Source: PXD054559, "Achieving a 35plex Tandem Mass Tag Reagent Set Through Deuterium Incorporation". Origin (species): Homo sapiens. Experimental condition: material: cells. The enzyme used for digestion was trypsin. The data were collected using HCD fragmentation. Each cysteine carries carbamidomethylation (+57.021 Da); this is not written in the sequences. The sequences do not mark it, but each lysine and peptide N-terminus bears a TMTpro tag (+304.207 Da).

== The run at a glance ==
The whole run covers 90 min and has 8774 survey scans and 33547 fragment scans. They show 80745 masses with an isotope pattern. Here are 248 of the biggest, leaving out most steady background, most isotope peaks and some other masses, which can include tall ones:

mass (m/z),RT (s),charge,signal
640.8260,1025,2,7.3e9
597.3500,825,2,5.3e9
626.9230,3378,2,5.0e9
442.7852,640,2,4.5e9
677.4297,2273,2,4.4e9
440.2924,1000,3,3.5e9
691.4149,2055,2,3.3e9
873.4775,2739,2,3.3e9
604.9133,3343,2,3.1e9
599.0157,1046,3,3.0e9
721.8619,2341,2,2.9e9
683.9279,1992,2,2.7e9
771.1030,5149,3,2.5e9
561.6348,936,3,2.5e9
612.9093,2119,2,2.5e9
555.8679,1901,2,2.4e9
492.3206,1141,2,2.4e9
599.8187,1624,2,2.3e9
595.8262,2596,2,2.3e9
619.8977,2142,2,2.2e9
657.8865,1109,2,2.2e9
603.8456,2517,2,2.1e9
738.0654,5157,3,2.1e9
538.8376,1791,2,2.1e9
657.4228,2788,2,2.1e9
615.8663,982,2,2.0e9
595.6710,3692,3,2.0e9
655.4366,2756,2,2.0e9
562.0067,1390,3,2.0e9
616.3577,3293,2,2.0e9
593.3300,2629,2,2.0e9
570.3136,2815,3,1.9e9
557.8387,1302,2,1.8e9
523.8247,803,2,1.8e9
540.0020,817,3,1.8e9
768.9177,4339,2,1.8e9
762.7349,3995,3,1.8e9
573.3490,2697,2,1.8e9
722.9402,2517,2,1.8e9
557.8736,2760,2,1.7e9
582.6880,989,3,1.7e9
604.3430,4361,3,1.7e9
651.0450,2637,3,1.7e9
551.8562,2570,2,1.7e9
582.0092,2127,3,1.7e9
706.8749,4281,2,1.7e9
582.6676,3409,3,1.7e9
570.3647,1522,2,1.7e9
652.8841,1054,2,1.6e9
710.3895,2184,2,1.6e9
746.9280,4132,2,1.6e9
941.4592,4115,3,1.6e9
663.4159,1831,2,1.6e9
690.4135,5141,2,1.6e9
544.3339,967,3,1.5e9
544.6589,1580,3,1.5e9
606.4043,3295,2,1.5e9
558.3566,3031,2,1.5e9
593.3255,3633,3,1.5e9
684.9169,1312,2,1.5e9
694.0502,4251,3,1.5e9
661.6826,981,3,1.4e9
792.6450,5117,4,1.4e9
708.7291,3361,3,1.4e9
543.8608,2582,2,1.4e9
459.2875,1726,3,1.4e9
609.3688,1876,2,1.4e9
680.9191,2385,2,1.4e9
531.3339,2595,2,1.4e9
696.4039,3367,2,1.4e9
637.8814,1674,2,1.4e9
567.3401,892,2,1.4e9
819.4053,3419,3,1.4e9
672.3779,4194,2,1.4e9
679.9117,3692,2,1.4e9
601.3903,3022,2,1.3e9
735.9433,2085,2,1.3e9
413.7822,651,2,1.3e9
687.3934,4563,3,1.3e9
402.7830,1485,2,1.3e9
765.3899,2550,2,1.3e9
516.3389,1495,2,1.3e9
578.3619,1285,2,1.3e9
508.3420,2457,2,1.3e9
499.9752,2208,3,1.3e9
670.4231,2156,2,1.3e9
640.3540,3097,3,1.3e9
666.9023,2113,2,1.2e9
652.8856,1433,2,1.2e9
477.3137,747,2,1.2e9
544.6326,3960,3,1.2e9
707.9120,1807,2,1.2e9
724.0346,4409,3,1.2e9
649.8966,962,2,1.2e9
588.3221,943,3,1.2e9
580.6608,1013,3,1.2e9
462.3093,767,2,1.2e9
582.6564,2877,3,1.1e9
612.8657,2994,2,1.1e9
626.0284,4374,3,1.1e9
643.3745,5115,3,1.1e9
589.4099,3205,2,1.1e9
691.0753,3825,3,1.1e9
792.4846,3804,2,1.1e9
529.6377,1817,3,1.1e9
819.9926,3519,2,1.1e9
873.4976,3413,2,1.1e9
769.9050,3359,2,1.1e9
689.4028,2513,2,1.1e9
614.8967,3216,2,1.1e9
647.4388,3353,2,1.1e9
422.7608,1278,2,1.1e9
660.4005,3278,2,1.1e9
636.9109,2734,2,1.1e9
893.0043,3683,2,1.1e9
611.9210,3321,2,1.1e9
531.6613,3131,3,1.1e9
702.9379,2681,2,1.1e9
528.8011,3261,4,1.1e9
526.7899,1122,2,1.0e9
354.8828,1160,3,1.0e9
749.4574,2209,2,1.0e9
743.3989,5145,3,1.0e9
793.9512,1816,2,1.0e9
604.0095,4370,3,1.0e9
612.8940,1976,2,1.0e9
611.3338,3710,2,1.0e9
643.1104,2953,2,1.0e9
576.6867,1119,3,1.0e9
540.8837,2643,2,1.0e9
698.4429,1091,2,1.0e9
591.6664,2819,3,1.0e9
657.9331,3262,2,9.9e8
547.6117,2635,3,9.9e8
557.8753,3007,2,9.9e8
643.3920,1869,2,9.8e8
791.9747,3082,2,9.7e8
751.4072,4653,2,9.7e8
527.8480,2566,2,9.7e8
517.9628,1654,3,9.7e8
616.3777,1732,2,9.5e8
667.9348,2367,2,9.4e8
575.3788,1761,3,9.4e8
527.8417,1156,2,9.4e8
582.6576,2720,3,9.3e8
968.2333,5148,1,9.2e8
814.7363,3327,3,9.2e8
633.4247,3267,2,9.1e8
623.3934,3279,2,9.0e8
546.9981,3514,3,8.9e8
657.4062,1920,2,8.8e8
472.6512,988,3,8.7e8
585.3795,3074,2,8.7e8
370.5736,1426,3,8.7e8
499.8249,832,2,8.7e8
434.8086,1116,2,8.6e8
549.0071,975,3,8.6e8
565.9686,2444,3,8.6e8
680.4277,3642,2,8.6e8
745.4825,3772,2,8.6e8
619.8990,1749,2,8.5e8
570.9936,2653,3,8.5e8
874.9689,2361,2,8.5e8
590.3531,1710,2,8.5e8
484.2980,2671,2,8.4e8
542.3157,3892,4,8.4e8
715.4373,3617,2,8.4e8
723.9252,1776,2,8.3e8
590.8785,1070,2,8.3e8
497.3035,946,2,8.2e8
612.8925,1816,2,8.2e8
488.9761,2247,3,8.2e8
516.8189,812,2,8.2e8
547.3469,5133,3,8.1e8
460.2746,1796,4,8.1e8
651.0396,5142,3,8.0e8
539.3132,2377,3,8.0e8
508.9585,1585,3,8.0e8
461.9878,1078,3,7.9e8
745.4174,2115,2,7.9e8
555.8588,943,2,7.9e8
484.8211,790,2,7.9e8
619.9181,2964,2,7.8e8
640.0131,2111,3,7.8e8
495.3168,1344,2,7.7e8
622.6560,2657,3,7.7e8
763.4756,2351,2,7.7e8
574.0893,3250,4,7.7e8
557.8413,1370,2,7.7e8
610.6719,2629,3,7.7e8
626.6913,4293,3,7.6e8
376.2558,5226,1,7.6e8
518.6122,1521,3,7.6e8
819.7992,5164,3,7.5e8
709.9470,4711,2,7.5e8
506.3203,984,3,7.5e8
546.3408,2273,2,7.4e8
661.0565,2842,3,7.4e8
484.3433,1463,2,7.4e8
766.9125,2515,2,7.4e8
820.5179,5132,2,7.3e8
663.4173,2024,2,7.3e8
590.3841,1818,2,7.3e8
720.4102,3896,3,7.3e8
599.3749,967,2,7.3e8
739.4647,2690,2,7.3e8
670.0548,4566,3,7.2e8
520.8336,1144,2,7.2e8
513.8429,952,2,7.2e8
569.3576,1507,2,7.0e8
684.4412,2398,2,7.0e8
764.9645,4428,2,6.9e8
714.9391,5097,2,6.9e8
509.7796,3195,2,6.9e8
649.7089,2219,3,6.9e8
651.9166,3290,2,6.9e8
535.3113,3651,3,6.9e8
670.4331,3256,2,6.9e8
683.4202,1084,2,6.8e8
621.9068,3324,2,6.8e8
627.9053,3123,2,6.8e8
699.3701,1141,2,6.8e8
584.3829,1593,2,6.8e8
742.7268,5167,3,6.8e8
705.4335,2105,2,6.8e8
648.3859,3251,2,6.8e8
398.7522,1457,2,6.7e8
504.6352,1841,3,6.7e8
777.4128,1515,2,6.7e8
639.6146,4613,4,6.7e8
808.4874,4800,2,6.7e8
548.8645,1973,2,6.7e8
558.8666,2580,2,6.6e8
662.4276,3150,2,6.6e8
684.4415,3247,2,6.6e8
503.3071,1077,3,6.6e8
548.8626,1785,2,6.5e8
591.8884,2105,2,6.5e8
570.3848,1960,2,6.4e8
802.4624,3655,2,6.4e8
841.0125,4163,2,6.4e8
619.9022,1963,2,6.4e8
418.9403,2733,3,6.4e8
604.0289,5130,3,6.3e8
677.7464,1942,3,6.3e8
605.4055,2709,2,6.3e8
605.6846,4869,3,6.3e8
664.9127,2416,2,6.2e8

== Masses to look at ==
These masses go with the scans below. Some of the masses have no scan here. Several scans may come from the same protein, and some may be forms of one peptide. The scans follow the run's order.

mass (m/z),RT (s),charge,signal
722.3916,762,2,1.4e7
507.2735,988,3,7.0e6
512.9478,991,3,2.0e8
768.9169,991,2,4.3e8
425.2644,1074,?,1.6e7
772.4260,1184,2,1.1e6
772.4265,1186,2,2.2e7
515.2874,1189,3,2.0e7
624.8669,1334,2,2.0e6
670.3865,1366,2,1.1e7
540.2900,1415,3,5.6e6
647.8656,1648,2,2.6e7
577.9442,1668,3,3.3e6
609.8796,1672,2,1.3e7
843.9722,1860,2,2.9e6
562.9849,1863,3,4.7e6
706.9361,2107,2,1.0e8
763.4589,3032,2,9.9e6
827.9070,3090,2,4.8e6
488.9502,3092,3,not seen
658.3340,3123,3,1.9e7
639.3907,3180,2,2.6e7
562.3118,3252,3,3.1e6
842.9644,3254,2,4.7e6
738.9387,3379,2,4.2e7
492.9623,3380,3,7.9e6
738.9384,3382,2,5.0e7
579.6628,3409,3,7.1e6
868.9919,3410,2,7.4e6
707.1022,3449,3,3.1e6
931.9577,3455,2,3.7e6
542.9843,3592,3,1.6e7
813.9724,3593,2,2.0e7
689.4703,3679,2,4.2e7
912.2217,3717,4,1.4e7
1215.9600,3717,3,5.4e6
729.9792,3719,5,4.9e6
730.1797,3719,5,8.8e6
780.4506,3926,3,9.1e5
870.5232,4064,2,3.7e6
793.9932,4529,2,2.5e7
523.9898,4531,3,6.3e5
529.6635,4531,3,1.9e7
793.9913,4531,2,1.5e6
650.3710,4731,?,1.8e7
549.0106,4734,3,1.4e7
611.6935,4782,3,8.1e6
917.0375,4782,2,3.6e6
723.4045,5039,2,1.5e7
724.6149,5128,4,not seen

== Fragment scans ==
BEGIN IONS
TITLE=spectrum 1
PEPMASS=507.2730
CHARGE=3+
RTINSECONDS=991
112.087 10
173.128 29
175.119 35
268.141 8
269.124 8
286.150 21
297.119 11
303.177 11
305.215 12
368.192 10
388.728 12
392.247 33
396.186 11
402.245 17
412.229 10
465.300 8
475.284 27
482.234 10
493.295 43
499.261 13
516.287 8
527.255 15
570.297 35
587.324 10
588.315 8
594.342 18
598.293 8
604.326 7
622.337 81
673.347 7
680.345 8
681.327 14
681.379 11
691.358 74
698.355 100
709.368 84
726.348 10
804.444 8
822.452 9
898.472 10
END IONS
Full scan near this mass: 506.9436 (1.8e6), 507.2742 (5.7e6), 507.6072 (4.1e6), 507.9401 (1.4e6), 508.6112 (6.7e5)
Call: no confident match

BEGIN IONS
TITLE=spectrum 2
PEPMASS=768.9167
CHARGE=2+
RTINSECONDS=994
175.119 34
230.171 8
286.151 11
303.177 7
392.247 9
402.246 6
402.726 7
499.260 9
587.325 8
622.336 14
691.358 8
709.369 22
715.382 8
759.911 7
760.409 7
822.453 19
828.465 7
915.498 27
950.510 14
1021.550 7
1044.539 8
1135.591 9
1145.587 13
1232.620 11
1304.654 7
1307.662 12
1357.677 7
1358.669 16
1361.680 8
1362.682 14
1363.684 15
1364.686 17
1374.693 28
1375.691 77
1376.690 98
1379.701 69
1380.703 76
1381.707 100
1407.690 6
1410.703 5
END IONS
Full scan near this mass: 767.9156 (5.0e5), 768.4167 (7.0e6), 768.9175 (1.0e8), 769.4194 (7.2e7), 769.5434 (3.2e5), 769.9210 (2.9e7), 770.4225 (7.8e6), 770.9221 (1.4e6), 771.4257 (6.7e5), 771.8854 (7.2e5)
Call: STESLQANVQR - 99%
What each peak is: {"175.119": "y1", "286.151": "y2-NH3", "303.177": "y2", "392.247": "b1", "402.246": "y3", "499.260": "y4-NH3", "587.325": "y5", "622.336": "b3", "691.358": "b4-H2O", "709.369": "b4", "715.382": "y6", "759.911": "p-H2O²⁺", "760.409": "p-NH3²⁺", "822.453": "b5", "828.465": "y7", "915.498": "y8", "950.510": "b6", "1021.550": "b7", "1044.539": "y9", "1135.591": "b8", "1145.587": "y10"}

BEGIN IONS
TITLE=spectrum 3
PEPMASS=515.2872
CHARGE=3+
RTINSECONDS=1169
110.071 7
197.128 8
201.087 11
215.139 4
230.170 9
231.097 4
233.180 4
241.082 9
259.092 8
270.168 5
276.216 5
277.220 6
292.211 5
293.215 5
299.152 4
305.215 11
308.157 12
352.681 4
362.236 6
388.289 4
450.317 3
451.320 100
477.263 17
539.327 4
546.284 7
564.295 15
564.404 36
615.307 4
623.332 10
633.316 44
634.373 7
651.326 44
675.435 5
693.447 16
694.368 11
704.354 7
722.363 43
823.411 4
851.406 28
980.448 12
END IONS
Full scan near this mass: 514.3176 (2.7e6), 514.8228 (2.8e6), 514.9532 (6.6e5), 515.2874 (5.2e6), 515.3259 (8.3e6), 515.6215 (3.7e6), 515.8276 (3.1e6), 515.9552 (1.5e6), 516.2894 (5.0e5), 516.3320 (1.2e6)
Call: GDSSAEELK - 99%
What each peak is: {"201.087": "internal AE", "231.097": "internal EE-CO", "241.082": "internal EE-H2O", "259.092": "internal EE", "305.215": "intact tag", "362.236": "b1", "451.320": "y1", "477.263": "b2", "546.284": "b3-H2O", "564.295": "b3", "564.404": "y2", "623.332": "a4", "633.316": "b4-H2O", "651.326": "b4", "675.435": "y3-H2O", "693.447": "y3", "694.368": "a5", "704.354": "b5-H2O", "722.363": "b5", "823.411": "a6", "851.406": "b6", "980.448": "b7"}

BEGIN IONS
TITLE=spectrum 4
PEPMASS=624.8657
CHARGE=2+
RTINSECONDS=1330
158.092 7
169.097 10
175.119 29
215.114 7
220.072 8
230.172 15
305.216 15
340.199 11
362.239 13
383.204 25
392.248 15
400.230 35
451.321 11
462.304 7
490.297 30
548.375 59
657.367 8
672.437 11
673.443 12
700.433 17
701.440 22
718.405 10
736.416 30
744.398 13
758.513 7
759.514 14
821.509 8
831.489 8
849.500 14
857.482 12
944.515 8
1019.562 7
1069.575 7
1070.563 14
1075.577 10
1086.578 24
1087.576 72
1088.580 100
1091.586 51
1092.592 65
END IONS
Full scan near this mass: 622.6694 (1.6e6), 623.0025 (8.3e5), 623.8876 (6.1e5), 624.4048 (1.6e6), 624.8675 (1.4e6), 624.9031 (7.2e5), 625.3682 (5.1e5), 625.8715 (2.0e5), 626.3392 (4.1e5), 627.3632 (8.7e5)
Call: SISGSIPAGR - 99%
What each peak is: {"158.092": "y1-NH3", "175.119": "y1", "215.114": "y2-NH3", "305.216": "intact tag", "383.204": "y4-NH3", "392.248": "b1", "400.230": "y4", "657.367": "y7", "718.405": "b5-H2O", "736.416": "b5", "744.398": "y8", "821.509": "a6", "831.489": "b6-H2O", "849.500": "b6", "857.482": "y9"}

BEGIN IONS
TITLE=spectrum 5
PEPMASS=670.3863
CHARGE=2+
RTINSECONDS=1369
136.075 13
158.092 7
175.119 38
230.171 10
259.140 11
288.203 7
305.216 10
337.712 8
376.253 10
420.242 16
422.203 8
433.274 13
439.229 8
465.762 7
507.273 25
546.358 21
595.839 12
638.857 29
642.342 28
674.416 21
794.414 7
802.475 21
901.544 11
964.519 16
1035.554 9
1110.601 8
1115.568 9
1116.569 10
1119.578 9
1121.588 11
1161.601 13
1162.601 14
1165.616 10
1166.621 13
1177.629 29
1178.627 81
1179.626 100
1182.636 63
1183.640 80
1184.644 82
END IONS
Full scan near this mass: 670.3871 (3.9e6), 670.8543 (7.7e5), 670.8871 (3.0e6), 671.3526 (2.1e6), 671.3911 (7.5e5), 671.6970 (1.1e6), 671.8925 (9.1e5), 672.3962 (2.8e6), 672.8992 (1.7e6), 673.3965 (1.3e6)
Call: AGIQQVYTR - 99%
What each peak is: {"136.075": "imm(Y)", "158.092": "y1-NH3", "175.119": "y1", "259.140": "y2-NH3", "305.216": "intact tag", "376.253": "b1", "422.203": "y3-NH3", "433.274": "b2", "439.229": "y3", "546.358": "b3", "674.416": "b4", "794.414": "y6", "802.475": "b5", "901.544": "b6", "964.519": "y8"}

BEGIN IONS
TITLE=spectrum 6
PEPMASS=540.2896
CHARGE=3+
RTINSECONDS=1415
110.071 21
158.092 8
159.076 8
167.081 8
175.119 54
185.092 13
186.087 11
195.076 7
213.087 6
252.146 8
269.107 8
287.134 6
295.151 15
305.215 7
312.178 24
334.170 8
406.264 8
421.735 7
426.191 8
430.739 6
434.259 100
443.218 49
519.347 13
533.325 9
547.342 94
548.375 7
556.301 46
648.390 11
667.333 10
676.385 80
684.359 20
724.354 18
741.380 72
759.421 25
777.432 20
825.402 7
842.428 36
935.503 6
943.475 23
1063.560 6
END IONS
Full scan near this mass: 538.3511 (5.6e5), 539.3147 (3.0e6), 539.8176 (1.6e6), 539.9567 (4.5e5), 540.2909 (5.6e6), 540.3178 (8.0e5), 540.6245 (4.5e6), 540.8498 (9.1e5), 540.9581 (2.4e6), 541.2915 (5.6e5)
Call: EIETTGQIMHR - 99%
What each peak is: {"110.071": "imm(H)", "158.092": "y1-NH3", "159.076": "internal TG", "175.119": "y1", "186.087": "internal GQ", "269.107": "internal MH", "287.134": "internal TGQ", "295.151": "y2-NH3", "305.215": "intact tag", "312.178": "y2", "334.170": "y5-NH3²⁺", "406.264": "a1", "426.191": "y3-NH3", "434.259": "b1", "443.218": "y3", "519.347": "a2", "547.342": "b2", "556.301": "y4", "648.390": "a3", "667.333": "y5-NH3", "676.385": "b3", "684.359": "y5", "724.354": "y6-NH3", "741.380": "y6", "759.421": "b4-H2O", "777.432": "b4", "825.402": "y7-NH3", "842.428": "y7", "935.503": "b6", "943.475": "y8", "1063.560": "b7"}

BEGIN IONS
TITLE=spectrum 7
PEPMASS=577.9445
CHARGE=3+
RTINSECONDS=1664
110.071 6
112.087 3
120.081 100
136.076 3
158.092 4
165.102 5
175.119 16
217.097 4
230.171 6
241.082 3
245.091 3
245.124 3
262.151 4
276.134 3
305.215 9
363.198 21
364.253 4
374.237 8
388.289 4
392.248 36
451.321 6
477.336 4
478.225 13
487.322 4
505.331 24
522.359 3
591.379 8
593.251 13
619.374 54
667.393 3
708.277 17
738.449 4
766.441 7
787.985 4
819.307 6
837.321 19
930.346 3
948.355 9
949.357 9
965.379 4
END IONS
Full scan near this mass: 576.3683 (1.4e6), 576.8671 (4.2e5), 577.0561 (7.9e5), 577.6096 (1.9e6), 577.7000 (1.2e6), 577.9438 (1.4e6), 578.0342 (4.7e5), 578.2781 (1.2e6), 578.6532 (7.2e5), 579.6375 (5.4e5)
Call: SLNFQEDDDTSR isolated at M+1 - 99%
What each peak is: {"112.087": "imm(R-NH3)", "120.081": "imm(F)", "158.092": "y1-NH3", "175.119": "y1", "245.124": "y2-NH3", "262.151": "y2", "276.134": "internal FQ", "305.215": "intact tag", "363.198": "y3", "364.253": "a1", "392.248": "b1", "477.336": "a2", "478.225": "y4", "487.322": "b2-H2O", "505.331": "b2", "591.379": "a3", "593.251": "y5", "619.374": "b3", "708.277": "y6", "738.449": "a4", "766.441": "b4", "819.307": "y7-H2O", "837.321": "y7", "948.355": "y8-NH3", "949.357": "y8-NH3 iso1", "965.379": "y8"}

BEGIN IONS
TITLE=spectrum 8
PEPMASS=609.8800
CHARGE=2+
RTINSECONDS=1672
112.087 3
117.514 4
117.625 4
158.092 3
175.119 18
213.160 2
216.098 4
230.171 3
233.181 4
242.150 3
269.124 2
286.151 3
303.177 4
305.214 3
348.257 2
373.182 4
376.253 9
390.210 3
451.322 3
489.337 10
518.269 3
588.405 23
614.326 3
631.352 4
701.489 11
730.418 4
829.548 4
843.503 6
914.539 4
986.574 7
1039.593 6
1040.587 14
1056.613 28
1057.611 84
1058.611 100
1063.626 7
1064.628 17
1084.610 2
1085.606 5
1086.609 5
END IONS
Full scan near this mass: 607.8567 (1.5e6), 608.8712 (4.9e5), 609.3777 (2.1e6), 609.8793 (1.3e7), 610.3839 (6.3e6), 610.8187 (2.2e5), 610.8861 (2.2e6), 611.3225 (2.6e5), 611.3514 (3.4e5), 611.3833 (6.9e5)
Call: ALVLQSQR - 99%
What each peak is: {"112.087": "imm(R-NH3)", "158.092": "y1-NH3", "175.119": "y1", "286.151": "y2-NH3", "303.177": "y2", "305.214": "intact tag", "348.257": "a1", "373.182": "y3-NH3", "376.253": "b1", "390.210": "y3", "489.337": "b2", "518.269": "y4", "588.405": "b3", "614.326": "y5-NH3", "631.352": "y5", "701.489": "b4", "730.418": "y6", "829.548": "b5", "843.503": "y7"}

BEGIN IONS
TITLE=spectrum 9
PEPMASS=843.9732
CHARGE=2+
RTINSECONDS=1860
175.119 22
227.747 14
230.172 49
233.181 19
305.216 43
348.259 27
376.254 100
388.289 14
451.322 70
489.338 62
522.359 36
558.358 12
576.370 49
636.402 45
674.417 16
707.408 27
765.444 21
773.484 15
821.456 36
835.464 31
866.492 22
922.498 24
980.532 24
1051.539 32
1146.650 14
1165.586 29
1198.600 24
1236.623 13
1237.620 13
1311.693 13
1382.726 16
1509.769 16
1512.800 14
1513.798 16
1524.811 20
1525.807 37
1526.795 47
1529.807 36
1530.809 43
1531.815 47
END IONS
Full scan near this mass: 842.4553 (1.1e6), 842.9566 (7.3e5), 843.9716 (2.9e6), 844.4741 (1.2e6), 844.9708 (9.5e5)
Call: ALSMNTENAK - 99%
What each peak is: {"305.216": "intact tag", "348.259": "a1", "376.254": "b1", "451.322": "y1", "489.338": "b2", "522.359": "y2", "558.358": "b3-H2O", "576.370": "b3", "636.402": "y3", "707.408": "b4", "765.444": "y4", "821.456": "b5", "835.464": "p-NH3²⁺", "866.492": "y5", "922.498": "b6", "980.532": "y6", "1051.539": "b7", "1165.586": "b8", "1198.600": "y8", "1236.623": "b9", "1237.620": "b9 iso1", "1311.693": "y9"}

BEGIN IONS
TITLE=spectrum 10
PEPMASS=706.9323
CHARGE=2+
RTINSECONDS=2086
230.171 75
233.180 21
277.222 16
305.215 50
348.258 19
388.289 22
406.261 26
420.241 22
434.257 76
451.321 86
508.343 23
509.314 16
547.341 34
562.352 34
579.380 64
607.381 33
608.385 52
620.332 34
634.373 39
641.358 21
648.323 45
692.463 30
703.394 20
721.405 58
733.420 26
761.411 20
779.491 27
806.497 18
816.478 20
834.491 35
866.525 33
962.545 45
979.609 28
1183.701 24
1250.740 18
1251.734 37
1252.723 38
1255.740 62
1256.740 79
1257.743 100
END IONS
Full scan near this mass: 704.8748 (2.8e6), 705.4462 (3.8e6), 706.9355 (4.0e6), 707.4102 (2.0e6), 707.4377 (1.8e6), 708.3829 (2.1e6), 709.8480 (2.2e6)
Call: ELSSLQK - 99%
What each peak is: {"305.215": "intact tag", "406.261": "a1", "434.257": "b1", "451.321": "y1", "547.341": "b2", "562.352": "y2-NH3", "579.380": "y2", "634.373": "b3", "692.463": "y3", "703.394": "b4-H2O", "721.405": "b4", "779.491": "y4", "806.497": "a5", "816.478": "b5-H2O", "834.491": "b5", "866.525": "y5", "962.545": "b6", "979.609": "y6"}

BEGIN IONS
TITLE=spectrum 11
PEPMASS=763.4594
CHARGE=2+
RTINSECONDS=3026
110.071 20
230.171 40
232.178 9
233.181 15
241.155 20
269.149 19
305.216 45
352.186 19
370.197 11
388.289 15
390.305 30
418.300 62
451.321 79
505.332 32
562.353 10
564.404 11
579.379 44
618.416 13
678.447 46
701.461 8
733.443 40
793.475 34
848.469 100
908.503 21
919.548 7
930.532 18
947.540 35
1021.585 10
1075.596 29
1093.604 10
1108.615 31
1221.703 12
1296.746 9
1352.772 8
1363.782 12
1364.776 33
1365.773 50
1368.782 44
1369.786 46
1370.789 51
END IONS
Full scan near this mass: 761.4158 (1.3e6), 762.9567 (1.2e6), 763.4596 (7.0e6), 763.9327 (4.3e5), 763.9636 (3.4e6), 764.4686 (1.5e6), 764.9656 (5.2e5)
Call: LSLDDVQK - 99%
What each peak is: {"305.216": "intact tag", "390.305": "a1", "418.300": "b1", "451.321": "y1", "505.332": "b2", "562.353": "y2-NH3", "579.379": "y2", "618.416": "b3", "678.447": "y3", "733.443": "b4", "793.475": "y4", "848.469": "b5", "908.503": "y5", "919.548": "a6", "947.540": "b6", "1021.585": "y6", "1075.596": "b7", "1108.615": "y7"}

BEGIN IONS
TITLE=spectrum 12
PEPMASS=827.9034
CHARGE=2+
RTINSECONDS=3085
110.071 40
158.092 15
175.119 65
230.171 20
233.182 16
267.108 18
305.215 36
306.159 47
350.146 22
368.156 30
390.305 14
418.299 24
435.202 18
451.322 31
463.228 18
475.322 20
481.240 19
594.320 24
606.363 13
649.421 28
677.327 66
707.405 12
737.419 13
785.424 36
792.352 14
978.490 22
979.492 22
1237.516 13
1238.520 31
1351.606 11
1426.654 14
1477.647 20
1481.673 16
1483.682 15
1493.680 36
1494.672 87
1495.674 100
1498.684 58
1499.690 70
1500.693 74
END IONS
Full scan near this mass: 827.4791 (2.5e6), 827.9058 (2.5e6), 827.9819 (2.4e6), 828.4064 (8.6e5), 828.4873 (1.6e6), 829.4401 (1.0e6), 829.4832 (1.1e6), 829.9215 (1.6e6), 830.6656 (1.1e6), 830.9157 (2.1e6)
Call: LGMQEDLEEMR - 90%
What each peak is: {"158.092": "y1-NH3", "175.119": "y1", "305.215": "intact tag", "306.159": "y2", "390.305": "a1", "418.299": "b1", "435.202": "y3", "475.322": "b2", "606.363": "b3", "677.327": "y5", "792.352": "y6", "978.490": "b6", "979.492": "b6 iso1", "1237.516": "y10"}

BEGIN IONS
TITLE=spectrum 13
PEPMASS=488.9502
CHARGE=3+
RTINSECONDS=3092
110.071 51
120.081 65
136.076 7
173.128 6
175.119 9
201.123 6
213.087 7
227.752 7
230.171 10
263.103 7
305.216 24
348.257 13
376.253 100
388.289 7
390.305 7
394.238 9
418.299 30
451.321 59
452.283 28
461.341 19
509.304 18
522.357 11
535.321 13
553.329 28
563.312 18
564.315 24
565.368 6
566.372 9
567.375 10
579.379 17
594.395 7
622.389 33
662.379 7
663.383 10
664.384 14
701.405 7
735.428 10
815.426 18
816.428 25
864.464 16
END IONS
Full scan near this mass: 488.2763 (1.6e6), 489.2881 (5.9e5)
Call: FTFDAGAK - 99%
What each peak is: {"120.081": "imm(F)", "305.216": "intact tag", "451.321": "y1", "452.283": "b1", "522.357": "y2", "535.321": "b2-H2O", "553.329": "b2", "579.379": "y3", "815.426": "b4"}

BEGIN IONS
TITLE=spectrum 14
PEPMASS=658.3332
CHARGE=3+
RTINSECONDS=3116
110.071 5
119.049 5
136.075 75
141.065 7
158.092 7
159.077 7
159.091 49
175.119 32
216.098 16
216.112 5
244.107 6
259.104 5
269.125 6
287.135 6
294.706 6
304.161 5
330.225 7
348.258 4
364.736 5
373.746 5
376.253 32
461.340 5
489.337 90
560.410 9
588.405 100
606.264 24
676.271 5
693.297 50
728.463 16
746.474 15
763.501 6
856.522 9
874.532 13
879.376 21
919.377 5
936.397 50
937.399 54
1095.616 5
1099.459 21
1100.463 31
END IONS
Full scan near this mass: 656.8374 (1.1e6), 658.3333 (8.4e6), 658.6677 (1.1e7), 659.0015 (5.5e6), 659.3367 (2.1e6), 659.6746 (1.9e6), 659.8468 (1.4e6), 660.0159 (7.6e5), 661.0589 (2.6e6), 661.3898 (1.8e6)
Call: ALVASQYGWSGNMER - 99%
What each peak is: {"136.075": "imm(Y)", "141.065": "internal AS-H2O", "158.092": "y1-NH3", "159.077": "internal AS", "159.091": "imm(W)", "175.119": "y1", "216.098": "internal SQ", "216.112": "internal GW-CO", "244.107": "internal GW", "259.104": "internal SGN", "287.135": "y2-NH3", "304.161": "y2", "348.258": "a1", "376.253": "b1", "461.340": "a2", "489.337": "b2", "560.410": "a3", "588.405": "b3", "606.264": "y5", "676.271": "y6-NH3", "693.297": "y6", "728.463": "b5-H2O", "746.474": "b5", "856.522": "b6-H2O", "874.532": "b6", "879.376": "y7", "919.377": "y8-NH3", "936.397": "y8", "937.399": "y8 iso1", "1099.459": "y9"}

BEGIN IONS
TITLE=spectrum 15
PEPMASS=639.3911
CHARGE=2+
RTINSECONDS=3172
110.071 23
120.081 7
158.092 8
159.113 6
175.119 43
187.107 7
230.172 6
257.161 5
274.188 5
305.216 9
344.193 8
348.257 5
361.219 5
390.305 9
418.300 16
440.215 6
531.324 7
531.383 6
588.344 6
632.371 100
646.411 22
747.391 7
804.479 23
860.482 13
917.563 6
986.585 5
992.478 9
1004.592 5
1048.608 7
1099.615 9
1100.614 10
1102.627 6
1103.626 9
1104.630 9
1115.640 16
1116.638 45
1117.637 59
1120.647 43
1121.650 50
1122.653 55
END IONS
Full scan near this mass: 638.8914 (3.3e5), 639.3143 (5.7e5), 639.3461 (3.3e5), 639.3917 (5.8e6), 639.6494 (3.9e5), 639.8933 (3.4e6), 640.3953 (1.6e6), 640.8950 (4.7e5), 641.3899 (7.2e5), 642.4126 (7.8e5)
Call: ILDTGISVR - 99%
What each peak is: {"158.092": "y1-NH3", "159.113": "internal SV-CO", "175.119": "y1", "187.107": "internal SV", "257.161": "y2-NH3", "274.188": "y2", "305.216": "intact tag", "344.193": "y3-NH3", "361.219": "y3", "390.305": "a1", "418.300": "b1", "531.324": "y5", "531.383": "b2", "632.371": "y6", "646.411": "b3", "804.479": "b5", "860.482": "y8", "917.563": "b6", "986.585": "b7-H2O", "1004.592": "b7"}

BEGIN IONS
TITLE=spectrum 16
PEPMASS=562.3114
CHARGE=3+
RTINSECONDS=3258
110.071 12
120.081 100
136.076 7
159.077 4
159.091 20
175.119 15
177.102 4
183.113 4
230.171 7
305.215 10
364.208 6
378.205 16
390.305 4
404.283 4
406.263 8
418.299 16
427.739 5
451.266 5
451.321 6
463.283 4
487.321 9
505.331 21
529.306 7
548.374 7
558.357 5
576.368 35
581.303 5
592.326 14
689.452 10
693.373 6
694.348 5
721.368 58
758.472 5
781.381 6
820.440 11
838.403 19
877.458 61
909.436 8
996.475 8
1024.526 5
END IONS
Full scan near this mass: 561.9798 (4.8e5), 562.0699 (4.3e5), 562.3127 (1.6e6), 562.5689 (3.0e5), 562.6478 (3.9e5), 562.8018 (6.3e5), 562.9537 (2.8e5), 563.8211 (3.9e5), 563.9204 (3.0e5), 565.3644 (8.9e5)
Call: LSALSAGSNEYLR - 99%
What each peak is: {"136.076": "imm(Y)", "175.119": "y1", "305.215": "intact tag", "390.305": "a1", "418.299": "b1", "451.266": "y3", "487.321": "b2-H2O", "505.331": "b2", "548.374": "a3", "558.357": "b3-H2O", "576.368": "b3", "689.452": "b4", "694.348": "y5", "758.472": "b5-H2O", "781.381": "y6", "838.403": "y7", "909.436": "y8", "996.475": "y9"}

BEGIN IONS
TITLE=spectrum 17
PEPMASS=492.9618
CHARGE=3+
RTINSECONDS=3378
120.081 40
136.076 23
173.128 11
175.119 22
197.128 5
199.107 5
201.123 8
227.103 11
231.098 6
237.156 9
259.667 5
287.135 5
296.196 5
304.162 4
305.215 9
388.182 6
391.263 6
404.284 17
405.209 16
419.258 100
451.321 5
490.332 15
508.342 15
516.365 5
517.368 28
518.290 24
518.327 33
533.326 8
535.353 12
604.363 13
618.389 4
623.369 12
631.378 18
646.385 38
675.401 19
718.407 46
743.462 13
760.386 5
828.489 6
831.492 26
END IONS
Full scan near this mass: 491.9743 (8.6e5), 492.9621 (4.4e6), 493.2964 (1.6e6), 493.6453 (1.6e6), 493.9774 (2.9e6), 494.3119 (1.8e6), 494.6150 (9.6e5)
Call: NVQLSLLTER - 99%
What each peak is: {"173.128": "internal LS-CO", "175.119": "y1", "201.123": "internal LS", "231.098": "internal TE", "287.135": "y2-NH3", "304.162": "y2", "305.215": "intact tag", "388.182": "y3-NH3", "391.263": "a1", "405.209": "y3", "419.258": "b1", "490.332": "a2", "518.290": "y4", "518.327": "b2", "618.389": "a3", "631.378": "y5", "646.385": "b3", "718.407": "y6", "828.489": "b5-H2O", "831.492": "y7"}

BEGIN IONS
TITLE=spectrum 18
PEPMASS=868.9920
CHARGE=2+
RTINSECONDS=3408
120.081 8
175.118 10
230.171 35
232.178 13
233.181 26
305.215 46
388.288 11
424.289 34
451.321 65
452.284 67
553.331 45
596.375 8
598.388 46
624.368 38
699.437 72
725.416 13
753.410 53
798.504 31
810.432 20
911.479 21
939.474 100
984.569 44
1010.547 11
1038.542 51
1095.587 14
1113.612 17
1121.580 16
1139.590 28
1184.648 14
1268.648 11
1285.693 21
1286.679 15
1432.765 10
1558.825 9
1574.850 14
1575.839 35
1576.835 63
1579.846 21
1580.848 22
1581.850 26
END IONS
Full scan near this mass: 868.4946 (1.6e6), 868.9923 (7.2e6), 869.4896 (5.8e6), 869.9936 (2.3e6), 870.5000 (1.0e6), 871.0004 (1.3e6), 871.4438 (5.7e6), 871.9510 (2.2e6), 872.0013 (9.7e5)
Call: FTAEGEVTFK - 99%
What each peak is: {"120.081": "imm(F)", "305.215": "intact tag", "424.289": "a1", "451.321": "y1", "452.284": "b1", "553.331": "b2", "596.375": "a3", "598.388": "y2", "624.368": "b3", "699.437": "y3", "725.416": "a4", "753.410": "b4", "798.504": "y4", "810.432": "b5", "911.479": "a6", "939.474": "b6", "984.569": "y6", "1010.547": "a7", "1038.542": "b7", "1113.612": "y7", "1121.580": "b8-H2O", "1139.590": "b8", "1184.648": "y8", "1268.648": "b9-H2O", "1285.693": "y9"}

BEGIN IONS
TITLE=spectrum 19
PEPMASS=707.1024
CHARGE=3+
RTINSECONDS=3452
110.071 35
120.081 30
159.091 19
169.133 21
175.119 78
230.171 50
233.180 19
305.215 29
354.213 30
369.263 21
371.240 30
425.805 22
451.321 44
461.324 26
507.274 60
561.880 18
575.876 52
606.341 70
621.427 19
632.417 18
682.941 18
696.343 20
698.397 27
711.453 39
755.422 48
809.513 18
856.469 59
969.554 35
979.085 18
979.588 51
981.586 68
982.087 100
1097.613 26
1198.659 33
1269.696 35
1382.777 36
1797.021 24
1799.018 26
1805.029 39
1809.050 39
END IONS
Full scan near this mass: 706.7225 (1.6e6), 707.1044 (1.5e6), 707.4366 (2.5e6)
Call: KLATQLTGPVMPVR - 99%
What each peak is: {"175.119": "y1", "305.215": "intact tag", "354.213": "y3-NH3", "369.263": "b1²⁺", "371.240": "y3", "425.805": "b2²⁺", "461.324": "b3²⁺", "575.876": "b5²⁺", "632.417": "b6²⁺", "682.941": "b7²⁺", "698.397": "y6", "711.453": "b8²⁺", "755.422": "y7", "809.513": "b10²⁺", "856.469": "y8", "969.554": "y9", "1097.613": "y10", "1198.659": "y11", "1269.696": "y12", "1382.777": "y13"}

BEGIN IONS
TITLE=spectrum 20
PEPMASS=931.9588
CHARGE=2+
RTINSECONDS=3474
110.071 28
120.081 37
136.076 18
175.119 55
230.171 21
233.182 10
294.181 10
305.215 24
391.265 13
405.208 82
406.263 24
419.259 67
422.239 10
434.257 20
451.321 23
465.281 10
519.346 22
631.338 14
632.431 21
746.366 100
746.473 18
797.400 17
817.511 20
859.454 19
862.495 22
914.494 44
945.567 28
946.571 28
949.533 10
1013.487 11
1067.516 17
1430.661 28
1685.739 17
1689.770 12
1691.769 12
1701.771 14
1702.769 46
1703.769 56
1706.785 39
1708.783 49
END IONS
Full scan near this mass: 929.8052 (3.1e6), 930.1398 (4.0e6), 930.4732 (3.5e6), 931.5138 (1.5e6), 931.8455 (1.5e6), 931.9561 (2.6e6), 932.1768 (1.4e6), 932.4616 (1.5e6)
Call: ESFESQFLADTER - 90%
What each peak is: {"120.081": "imm(F)", "175.119": "y1", "305.215": "intact tag", "405.208": "y3", "406.263": "a1", "434.257": "b1", "797.400": "b4"}
Probable second peptide in the scan: TLLNAQPPVGAAYQDSPGEQK (3+, m/z 931.51): y1 451.321, b2 519.346, b3 632.431, b4 746.473, b5 817.511, y5 862.495, b6 945.567, y6 949.533

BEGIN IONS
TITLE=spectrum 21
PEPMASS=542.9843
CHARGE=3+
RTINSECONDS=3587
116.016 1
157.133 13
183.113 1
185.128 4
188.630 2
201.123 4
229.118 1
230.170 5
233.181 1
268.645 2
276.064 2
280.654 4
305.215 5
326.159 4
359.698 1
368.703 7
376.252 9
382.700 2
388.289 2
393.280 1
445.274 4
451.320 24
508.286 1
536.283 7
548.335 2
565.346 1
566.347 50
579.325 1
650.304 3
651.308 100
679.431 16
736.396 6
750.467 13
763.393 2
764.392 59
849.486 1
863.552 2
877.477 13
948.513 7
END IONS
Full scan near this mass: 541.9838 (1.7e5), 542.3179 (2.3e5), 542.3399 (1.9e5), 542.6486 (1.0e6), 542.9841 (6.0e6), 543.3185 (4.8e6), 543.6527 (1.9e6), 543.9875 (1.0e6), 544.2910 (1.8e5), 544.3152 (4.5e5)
Call: ACDILAIDK - 99%
What each peak is: {"157.133": "internal LA-CO", "185.128": "internal LA", "201.123": "internal DI-CO", "229.118": "internal DI", "276.064": "internal CD", "305.215": "intact tag", "376.252": "b1", "451.320": "y1", "508.286": "a2", "536.283": "b2", "548.335": "y2-H2O", "566.347": "y2", "651.308": "b3", "679.431": "y3", "736.396": "a4", "750.467": "y4", "764.392": "b4", "849.486": "a5", "863.552": "y5", "877.477": "b5", "948.513": "b6"}

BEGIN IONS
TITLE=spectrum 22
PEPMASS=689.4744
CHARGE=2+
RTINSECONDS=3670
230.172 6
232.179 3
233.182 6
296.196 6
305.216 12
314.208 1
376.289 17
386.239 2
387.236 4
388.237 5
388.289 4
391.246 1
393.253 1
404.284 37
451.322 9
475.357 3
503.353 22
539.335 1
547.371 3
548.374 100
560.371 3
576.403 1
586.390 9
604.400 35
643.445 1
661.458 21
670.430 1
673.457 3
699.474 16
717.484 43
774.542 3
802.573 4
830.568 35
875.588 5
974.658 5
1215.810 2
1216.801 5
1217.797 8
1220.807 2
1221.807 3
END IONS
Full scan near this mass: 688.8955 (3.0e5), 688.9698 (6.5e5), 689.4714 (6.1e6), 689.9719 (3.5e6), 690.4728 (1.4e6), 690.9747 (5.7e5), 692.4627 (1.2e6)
Call: VVTIIPK - 90%
What each peak is: {"296.196": "internal VTI-H2O", "305.216": "intact tag", "314.208": "internal VTI", "376.289": "a1", "404.284": "b1", "451.322": "y1", "475.357": "a2", "503.353": "b2", "548.374": "y2", "576.403": "a3", "586.390": "b3-H2O", "604.400": "b3", "643.445": "y3-H2O", "661.458": "y3", "699.474": "b4-H2O", "717.484": "b4", "774.542": "y4", "802.573": "a5", "830.568": "b5", "875.588": "y5", "974.658": "y6"}

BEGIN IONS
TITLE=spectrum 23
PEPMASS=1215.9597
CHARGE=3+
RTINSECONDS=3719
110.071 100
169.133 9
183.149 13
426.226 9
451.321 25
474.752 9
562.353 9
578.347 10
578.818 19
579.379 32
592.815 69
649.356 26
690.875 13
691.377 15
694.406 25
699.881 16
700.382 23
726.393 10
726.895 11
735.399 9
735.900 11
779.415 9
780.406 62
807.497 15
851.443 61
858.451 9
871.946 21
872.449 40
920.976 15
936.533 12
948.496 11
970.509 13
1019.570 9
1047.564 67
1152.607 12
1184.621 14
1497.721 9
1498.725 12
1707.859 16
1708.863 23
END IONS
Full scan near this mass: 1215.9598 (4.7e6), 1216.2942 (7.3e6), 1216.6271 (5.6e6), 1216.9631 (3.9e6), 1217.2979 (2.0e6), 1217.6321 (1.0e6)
Call: SSVSDAPVHITASGEPVPISEESEELDQK - 99%
What each peak is: {"110.071": "imm(H)", "451.321": "y1", "562.353": "y2-NH3", "578.347": "b3", "579.379": "y2", "592.815": "b9²⁺", "649.356": "b10²⁺", "690.875": "b11-H2O²⁺", "691.377": "b11-H2O²⁺ iso1", "694.406": "y3", "699.881": "b11²⁺", "700.382": "b11²⁺ iso1", "726.393": "b12-H2O²⁺", "726.895": "b12-H2O²⁺ iso1", "735.399": "b12²⁺", "735.900": "b12²⁺ iso1", "780.406": "b5", "851.443": "b6", "871.946": "b15²⁺", "872.449": "b15²⁺ iso1", "936.533": "y5", "948.496": "b7", "1019.570": "a8", "1047.564": "b8", "1152.607": "y7", "1184.621": "b9", "1497.721": "y10", "1498.725": "y10 iso1", "1707.859": "y12", "1708.863": "y12 iso1"}

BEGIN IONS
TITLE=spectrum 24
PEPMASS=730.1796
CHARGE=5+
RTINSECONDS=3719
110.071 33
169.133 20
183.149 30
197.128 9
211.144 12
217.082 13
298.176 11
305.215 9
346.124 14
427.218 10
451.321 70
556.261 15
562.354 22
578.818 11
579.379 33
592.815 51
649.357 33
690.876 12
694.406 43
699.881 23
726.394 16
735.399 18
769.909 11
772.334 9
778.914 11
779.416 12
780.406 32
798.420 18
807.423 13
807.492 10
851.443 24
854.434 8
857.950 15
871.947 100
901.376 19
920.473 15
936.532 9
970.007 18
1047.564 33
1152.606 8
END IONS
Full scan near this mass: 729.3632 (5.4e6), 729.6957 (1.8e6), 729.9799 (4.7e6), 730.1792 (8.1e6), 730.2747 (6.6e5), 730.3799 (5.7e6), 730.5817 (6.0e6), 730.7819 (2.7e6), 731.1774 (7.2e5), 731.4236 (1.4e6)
Call: SSVSDAPVHITASGEPVPISEESEELDQK isolated at M+1 - 99%
What each peak is: {"110.071": "imm(H)", "169.133": "internal PV-CO", "183.149": "internal PI-CO", "197.128": "internal PV", "211.144": "internal PI", "217.082": "internal SE", "298.176": "internal PIS", "305.215": "intact tag", "346.124": "internal SEE", "427.218": "internal PISE", "451.321": "y1", "556.261": "internal PISEE", "562.354": "y2-NH3", "579.379": "y2", "592.815": "b9²⁺", "649.357": "b10²⁺", "690.876": "b11-H2O²⁺", "694.406": "y3", "699.881": "b11²⁺", "726.394": "b12-H2O²⁺", "735.399": "b12²⁺", "769.909": "b13-H2O²⁺", "778.914": "b13²⁺", "779.416": "b13²⁺ iso1", "780.406": "b5", "798.420": "b14-H2O²⁺", "807.423": "b14²⁺", "807.492": "y4", "851.443": "b6", "854.434": "y12²⁺", "871.947": "b15²⁺", "920.473": "b16²⁺", "936.532": "y5", "970.007": "b17²⁺", "1047.564": "b8", "1152.606": "y7"}

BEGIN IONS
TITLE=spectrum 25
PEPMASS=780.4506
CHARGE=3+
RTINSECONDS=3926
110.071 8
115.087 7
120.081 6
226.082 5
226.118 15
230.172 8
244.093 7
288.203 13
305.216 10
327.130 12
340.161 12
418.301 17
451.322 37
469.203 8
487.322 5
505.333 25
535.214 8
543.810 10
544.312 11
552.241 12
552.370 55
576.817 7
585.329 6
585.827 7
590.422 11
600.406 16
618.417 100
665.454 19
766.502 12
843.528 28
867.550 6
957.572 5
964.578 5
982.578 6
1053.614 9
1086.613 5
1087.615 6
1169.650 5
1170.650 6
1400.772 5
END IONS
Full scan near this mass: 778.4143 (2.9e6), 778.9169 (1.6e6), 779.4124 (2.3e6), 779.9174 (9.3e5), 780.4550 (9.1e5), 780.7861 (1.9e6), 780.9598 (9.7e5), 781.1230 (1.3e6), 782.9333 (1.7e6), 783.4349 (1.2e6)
Call: LSLPQNETVADTTLTK - 99%
What each peak is: {"226.082": "internal NE-H2O", "226.118": "internal PQ", "244.093": "internal NE", "305.216": "intact tag", "340.161": "internal PQN", "418.301": "b1", "451.322": "y1", "469.203": "internal PQNE", "487.322": "b2-H2O", "505.333": "b2", "552.370": "y2", "590.422": "a3", "600.406": "b3-H2O", "618.417": "b3", "665.454": "y3", "766.502": "y4", "843.528": "b5", "867.550": "y5", "957.572": "b6", "982.578": "y6", "1053.614": "y7", "1086.613": "b7", "1087.615": "b7 iso1", "1169.650": "b8-H2O", "1170.650": "b8-H2O iso1"}

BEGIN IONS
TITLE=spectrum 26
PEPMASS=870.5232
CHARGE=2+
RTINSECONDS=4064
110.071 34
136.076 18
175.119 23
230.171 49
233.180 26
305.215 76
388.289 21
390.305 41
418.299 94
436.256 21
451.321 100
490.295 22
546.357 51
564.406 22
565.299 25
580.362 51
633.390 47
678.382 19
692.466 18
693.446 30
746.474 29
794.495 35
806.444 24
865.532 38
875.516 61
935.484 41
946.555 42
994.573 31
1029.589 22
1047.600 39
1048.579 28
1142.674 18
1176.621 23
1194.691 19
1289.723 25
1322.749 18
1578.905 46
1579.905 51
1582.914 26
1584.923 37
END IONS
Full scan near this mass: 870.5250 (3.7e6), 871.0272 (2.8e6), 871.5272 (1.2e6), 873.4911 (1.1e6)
Call: IQSLEATIEK - 99%
What each peak is: {"305.215": "intact tag", "390.305": "a1", "418.299": "b1", "451.321": "y1", "546.357": "b2", "580.362": "y2", "633.390": "b3", "693.446": "y3", "746.474": "b4", "794.495": "y4", "865.532": "y5", "875.516": "b5", "946.555": "b6", "994.573": "y6", "1029.589": "b7-H2O", "1047.600": "b7", "1142.674": "b8-H2O", "1194.691": "y8", "1289.723": "b9", "1322.749": "y9"}

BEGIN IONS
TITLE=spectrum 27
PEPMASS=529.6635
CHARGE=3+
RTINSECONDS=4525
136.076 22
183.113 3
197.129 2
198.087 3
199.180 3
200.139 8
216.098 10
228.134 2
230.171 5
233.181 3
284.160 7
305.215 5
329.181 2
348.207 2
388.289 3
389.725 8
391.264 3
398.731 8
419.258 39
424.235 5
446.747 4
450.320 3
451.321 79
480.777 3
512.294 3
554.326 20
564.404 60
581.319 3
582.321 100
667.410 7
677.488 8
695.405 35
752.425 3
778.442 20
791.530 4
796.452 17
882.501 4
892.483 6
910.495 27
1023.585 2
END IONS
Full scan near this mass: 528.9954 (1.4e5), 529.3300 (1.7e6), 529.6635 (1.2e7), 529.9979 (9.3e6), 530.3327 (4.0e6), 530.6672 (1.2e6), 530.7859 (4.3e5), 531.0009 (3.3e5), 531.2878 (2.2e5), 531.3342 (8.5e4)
Call: NYLTNLLK - 99%
What each peak is: {"136.076": "imm(Y)", "198.087": "internal TN-H2O", "200.139": "internal NL-CO", "216.098": "internal TN", "228.134": "internal NL", "305.215": "intact tag", "329.181": "internal LTN", "391.264": "a1", "419.258": "b1", "451.321": "y1", "554.326": "a2", "564.404": "y2", "582.321": "b2", "667.410": "a3", "677.488": "y3", "695.405": "b3", "778.442": "b4-H2O", "791.530": "y4", "796.452": "b4", "882.501": "a5", "892.483": "b5-H2O", "910.495": "b5", "1023.585": "b6"}

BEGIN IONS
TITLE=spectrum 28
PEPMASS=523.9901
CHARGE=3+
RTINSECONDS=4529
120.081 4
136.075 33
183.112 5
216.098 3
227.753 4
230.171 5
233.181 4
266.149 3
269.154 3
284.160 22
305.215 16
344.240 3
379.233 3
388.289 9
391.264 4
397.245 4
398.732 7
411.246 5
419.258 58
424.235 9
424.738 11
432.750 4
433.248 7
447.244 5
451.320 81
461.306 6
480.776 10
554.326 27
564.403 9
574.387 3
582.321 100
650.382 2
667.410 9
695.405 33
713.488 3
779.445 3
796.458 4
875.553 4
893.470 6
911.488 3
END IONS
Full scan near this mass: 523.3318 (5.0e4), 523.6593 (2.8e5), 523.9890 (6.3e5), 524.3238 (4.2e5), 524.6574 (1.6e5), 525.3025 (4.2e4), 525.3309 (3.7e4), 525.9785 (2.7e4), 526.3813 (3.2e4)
Against scan 27, the neutral mass is about 17.02 Da lighter. Recurring here: that scan's b1, b2, b3, b4, y1 and y2. Shifted by that mass: that scan's b5 to 893.470.
Call: NYLTN[-17.0265]LLK - 75%
What each peak is: {"136.075": "imm(Y)", "305.215": "intact tag", "391.264": "a1", "419.258": "b1", "451.320": "y1", "554.326": "a2", "564.403": "y2", "582.321": "b2", "667.410": "a3", "695.405": "b3", "796.458": "b4", "875.553": "y5", "893.470": "b5"}

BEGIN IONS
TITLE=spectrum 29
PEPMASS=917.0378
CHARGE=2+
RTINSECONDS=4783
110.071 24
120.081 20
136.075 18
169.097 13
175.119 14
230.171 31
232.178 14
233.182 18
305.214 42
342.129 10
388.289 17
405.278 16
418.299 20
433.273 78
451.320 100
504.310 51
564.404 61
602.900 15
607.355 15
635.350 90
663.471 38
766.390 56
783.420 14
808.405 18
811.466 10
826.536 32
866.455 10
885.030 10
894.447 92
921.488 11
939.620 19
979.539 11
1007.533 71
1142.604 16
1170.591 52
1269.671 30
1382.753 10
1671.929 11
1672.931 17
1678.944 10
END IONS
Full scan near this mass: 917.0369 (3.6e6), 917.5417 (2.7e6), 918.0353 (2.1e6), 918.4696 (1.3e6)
Call: QAMMQLYVLK - 99%
What each peak is: {"136.075": "imm(Y)", "305.214": "intact tag", "405.278": "a1", "433.273": "b1", "451.320": "y1", "504.310": "b2", "564.404": "y2", "607.355": "a3", "635.350": "b3", "663.471": "y3", "766.390": "b4", "826.536": "y4", "866.455": "a5", "894.447": "b5", "939.620": "y5", "979.539": "a6", "1007.533": "b6", "1142.604": "a7", "1170.591": "b7", "1269.671": "b8", "1382.753": "b9"}

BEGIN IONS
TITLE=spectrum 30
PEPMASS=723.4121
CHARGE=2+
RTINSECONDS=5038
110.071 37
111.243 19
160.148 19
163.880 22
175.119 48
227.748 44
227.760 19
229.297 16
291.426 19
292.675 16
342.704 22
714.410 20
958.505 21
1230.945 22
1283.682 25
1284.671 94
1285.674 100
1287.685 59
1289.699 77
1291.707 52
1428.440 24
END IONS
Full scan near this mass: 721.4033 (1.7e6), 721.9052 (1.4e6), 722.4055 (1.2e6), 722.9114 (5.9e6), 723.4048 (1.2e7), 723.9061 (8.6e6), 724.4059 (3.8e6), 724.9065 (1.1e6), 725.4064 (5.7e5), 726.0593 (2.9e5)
Call: unknown

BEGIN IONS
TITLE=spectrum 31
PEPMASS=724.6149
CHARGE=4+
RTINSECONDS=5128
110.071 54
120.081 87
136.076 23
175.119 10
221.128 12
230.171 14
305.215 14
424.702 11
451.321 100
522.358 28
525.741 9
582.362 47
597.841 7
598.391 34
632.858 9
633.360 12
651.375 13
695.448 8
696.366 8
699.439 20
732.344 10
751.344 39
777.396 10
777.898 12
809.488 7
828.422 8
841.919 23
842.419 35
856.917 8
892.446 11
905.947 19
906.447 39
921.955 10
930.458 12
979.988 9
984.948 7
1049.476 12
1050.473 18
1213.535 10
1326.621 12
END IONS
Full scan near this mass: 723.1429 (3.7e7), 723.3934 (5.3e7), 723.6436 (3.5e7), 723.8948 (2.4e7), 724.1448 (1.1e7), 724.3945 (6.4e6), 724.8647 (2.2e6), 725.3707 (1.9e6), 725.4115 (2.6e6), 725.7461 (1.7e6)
Relative to scan 18, this peptide measures about 1158.46 Da heavier. Recurring here: that scan's y1, y2 and y3.
Call: ESDDPMAYIHFTAEGEVTFK - 99%
What each peak is: {"110.071": "imm(H)", "120.081": "imm(F)", "136.076": "imm(Y)", "305.215": "intact tag", "451.321": "y1", "598.391": "y2", "699.439": "y3", "732.344": "b10²⁺", "751.344": "b4", "984.948": "b15²⁺", "1049.476": "b16²⁺", "1050.473": "b7", "1213.535": "b8", "1326.621": "b9"}

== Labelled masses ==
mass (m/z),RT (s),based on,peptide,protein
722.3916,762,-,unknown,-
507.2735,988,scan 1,unknown,-
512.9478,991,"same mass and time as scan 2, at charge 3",STESLQANVQR,RPL13
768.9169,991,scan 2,STESLQANVQR,RPL13
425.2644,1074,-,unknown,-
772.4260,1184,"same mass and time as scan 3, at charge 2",GDSSAEELK,RPL13
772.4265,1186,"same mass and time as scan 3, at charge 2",GDSSAEELK,RPL13
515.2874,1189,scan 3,GDSSAEELK,RPL13
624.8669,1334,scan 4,SISGSIPAGR,SPTY2D1
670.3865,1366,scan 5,AGIQQVYTR,CUL1
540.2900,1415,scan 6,EIETTGQIMHR,NIPBL
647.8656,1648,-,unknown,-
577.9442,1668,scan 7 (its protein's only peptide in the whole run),SLNFQEDDDTSR isolated at M+1,PHAX (rests on one peptide)
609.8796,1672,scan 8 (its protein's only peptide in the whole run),ALVLQSQR,MICB (rests on one peptide)
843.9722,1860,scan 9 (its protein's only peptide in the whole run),ALSMNTENAK,SLC4A7 (or a close relative) (rests on one peptide)
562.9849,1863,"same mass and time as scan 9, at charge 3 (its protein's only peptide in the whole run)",ALSMNTENAK,SLC4A7 (or a close relative) (rests on one peptide)
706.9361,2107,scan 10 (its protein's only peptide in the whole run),ELSSLQK,CEP44 (rests on one peptide)
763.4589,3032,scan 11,LSLDDVQK,NIPBL
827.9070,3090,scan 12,LGMQEDLEEMR,SPTY2D1
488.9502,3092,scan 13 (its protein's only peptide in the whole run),FTFDAGAK,CLP1 (rests on one peptide)
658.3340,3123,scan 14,ALVASQYGWSGNMER,HSP90B1 (or a close relative)
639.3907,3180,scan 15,ILDTGISVR,NIPBL
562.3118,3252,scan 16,LSALSAGSNEYLR,MAP3K5
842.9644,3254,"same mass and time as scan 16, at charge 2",LSALSAGSNEYLR,MAP3K5
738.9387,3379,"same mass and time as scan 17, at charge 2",NVQLSLLTER,MRE11
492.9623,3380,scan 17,NVQLSLLTER,MRE11
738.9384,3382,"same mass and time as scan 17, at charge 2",NVQLSLLTER,MRE11
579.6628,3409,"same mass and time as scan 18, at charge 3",FTAEGEVTFK,HSP90B1 (or a close relative)
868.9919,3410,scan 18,FTAEGEVTFK,HSP90B1 (or a close relative)
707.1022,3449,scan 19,KLATQLTGPVMPVR,RPL13
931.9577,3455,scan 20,ESFESQFLADTER,CUL1
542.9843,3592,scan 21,ACDILAIDK,DFFA
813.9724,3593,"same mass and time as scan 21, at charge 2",ACDILAIDK,DFFA
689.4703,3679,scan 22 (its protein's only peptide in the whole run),VVTIIPK,ARMC10 (rests on one peptide)
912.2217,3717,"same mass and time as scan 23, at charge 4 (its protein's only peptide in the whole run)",SSVSDAPVHITASGEPVPISEESEELDQK,CHD1 (rests on one peptide)
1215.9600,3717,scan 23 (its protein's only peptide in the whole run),SSVSDAPVHITASGEPVPISEESEELDQK,CHD1 (rests on one peptide)
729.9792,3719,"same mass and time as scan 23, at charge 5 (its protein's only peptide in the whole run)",SSVSDAPVHITASGEPVPISEESEELDQK,CHD1 (rests on one peptide)
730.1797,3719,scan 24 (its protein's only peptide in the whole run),SSVSDAPVHITASGEPVPISEESEELDQK isolated at M+1,CHD1 (rests on one peptide)
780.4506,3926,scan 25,LSLPQNETVADTTLTK,EML4
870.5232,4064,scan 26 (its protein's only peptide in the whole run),IQSLEATIEK,TBC1D1 (rests on one peptide)
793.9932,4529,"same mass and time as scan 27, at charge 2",NYLTNLLK,CUL1
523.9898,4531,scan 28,NYLTN[-17.0265]LLK (uncertain),"CUL1, if the peptide is right"
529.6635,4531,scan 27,NYLTNLLK,CUL1
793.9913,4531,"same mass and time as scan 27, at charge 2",NYLTNLLK,CUL1
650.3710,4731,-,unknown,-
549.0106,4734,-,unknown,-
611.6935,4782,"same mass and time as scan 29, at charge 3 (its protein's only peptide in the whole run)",QAMMQLYVLK,STRIP1 (rests on one peptide)
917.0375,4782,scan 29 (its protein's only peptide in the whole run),QAMMQLYVLK,STRIP1 (rests on one peptide)
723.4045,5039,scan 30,unknown,-
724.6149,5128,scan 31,ESDDPMAYIHFTAEGEVTFK,HSP90B1

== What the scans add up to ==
- Scans 2, 3 and 19: 3 peptides of Large ribosomal subunit protein eL13 (RPL13, P26373). These scans cover residues 106-116 and 137-158 of its 211 residues.
- Scans 4 and 12: 2 peptides of Protein SPT2 homolog (SPTY2D1, Q68D10). These scans cover residues 495-504 and 658-668 of its 685 residues.
- Scans 5, 20 and 27: 3 peptides of Cullin-1 (CUL1, Q13616). These scans cover residues 26-34, 98-105 and 230-242 of its 776 residues. Scan 28 may belong here too.
- Scans 6, 11 and 15: 3 peptides of Nipped-B-like protein (NIPBL, Q6KC79). These scans cover residues 1008-1015, 1709-1719 and 1857-1865 of its 2804 residues.
- Scans 14, 18 and 31: 3 peptides of Endoplasmin (HSP90B1, P14625). These scans cover residues 365-384 and 646-660 of its 803 residues. 2 of the peptides could also come from a close relative.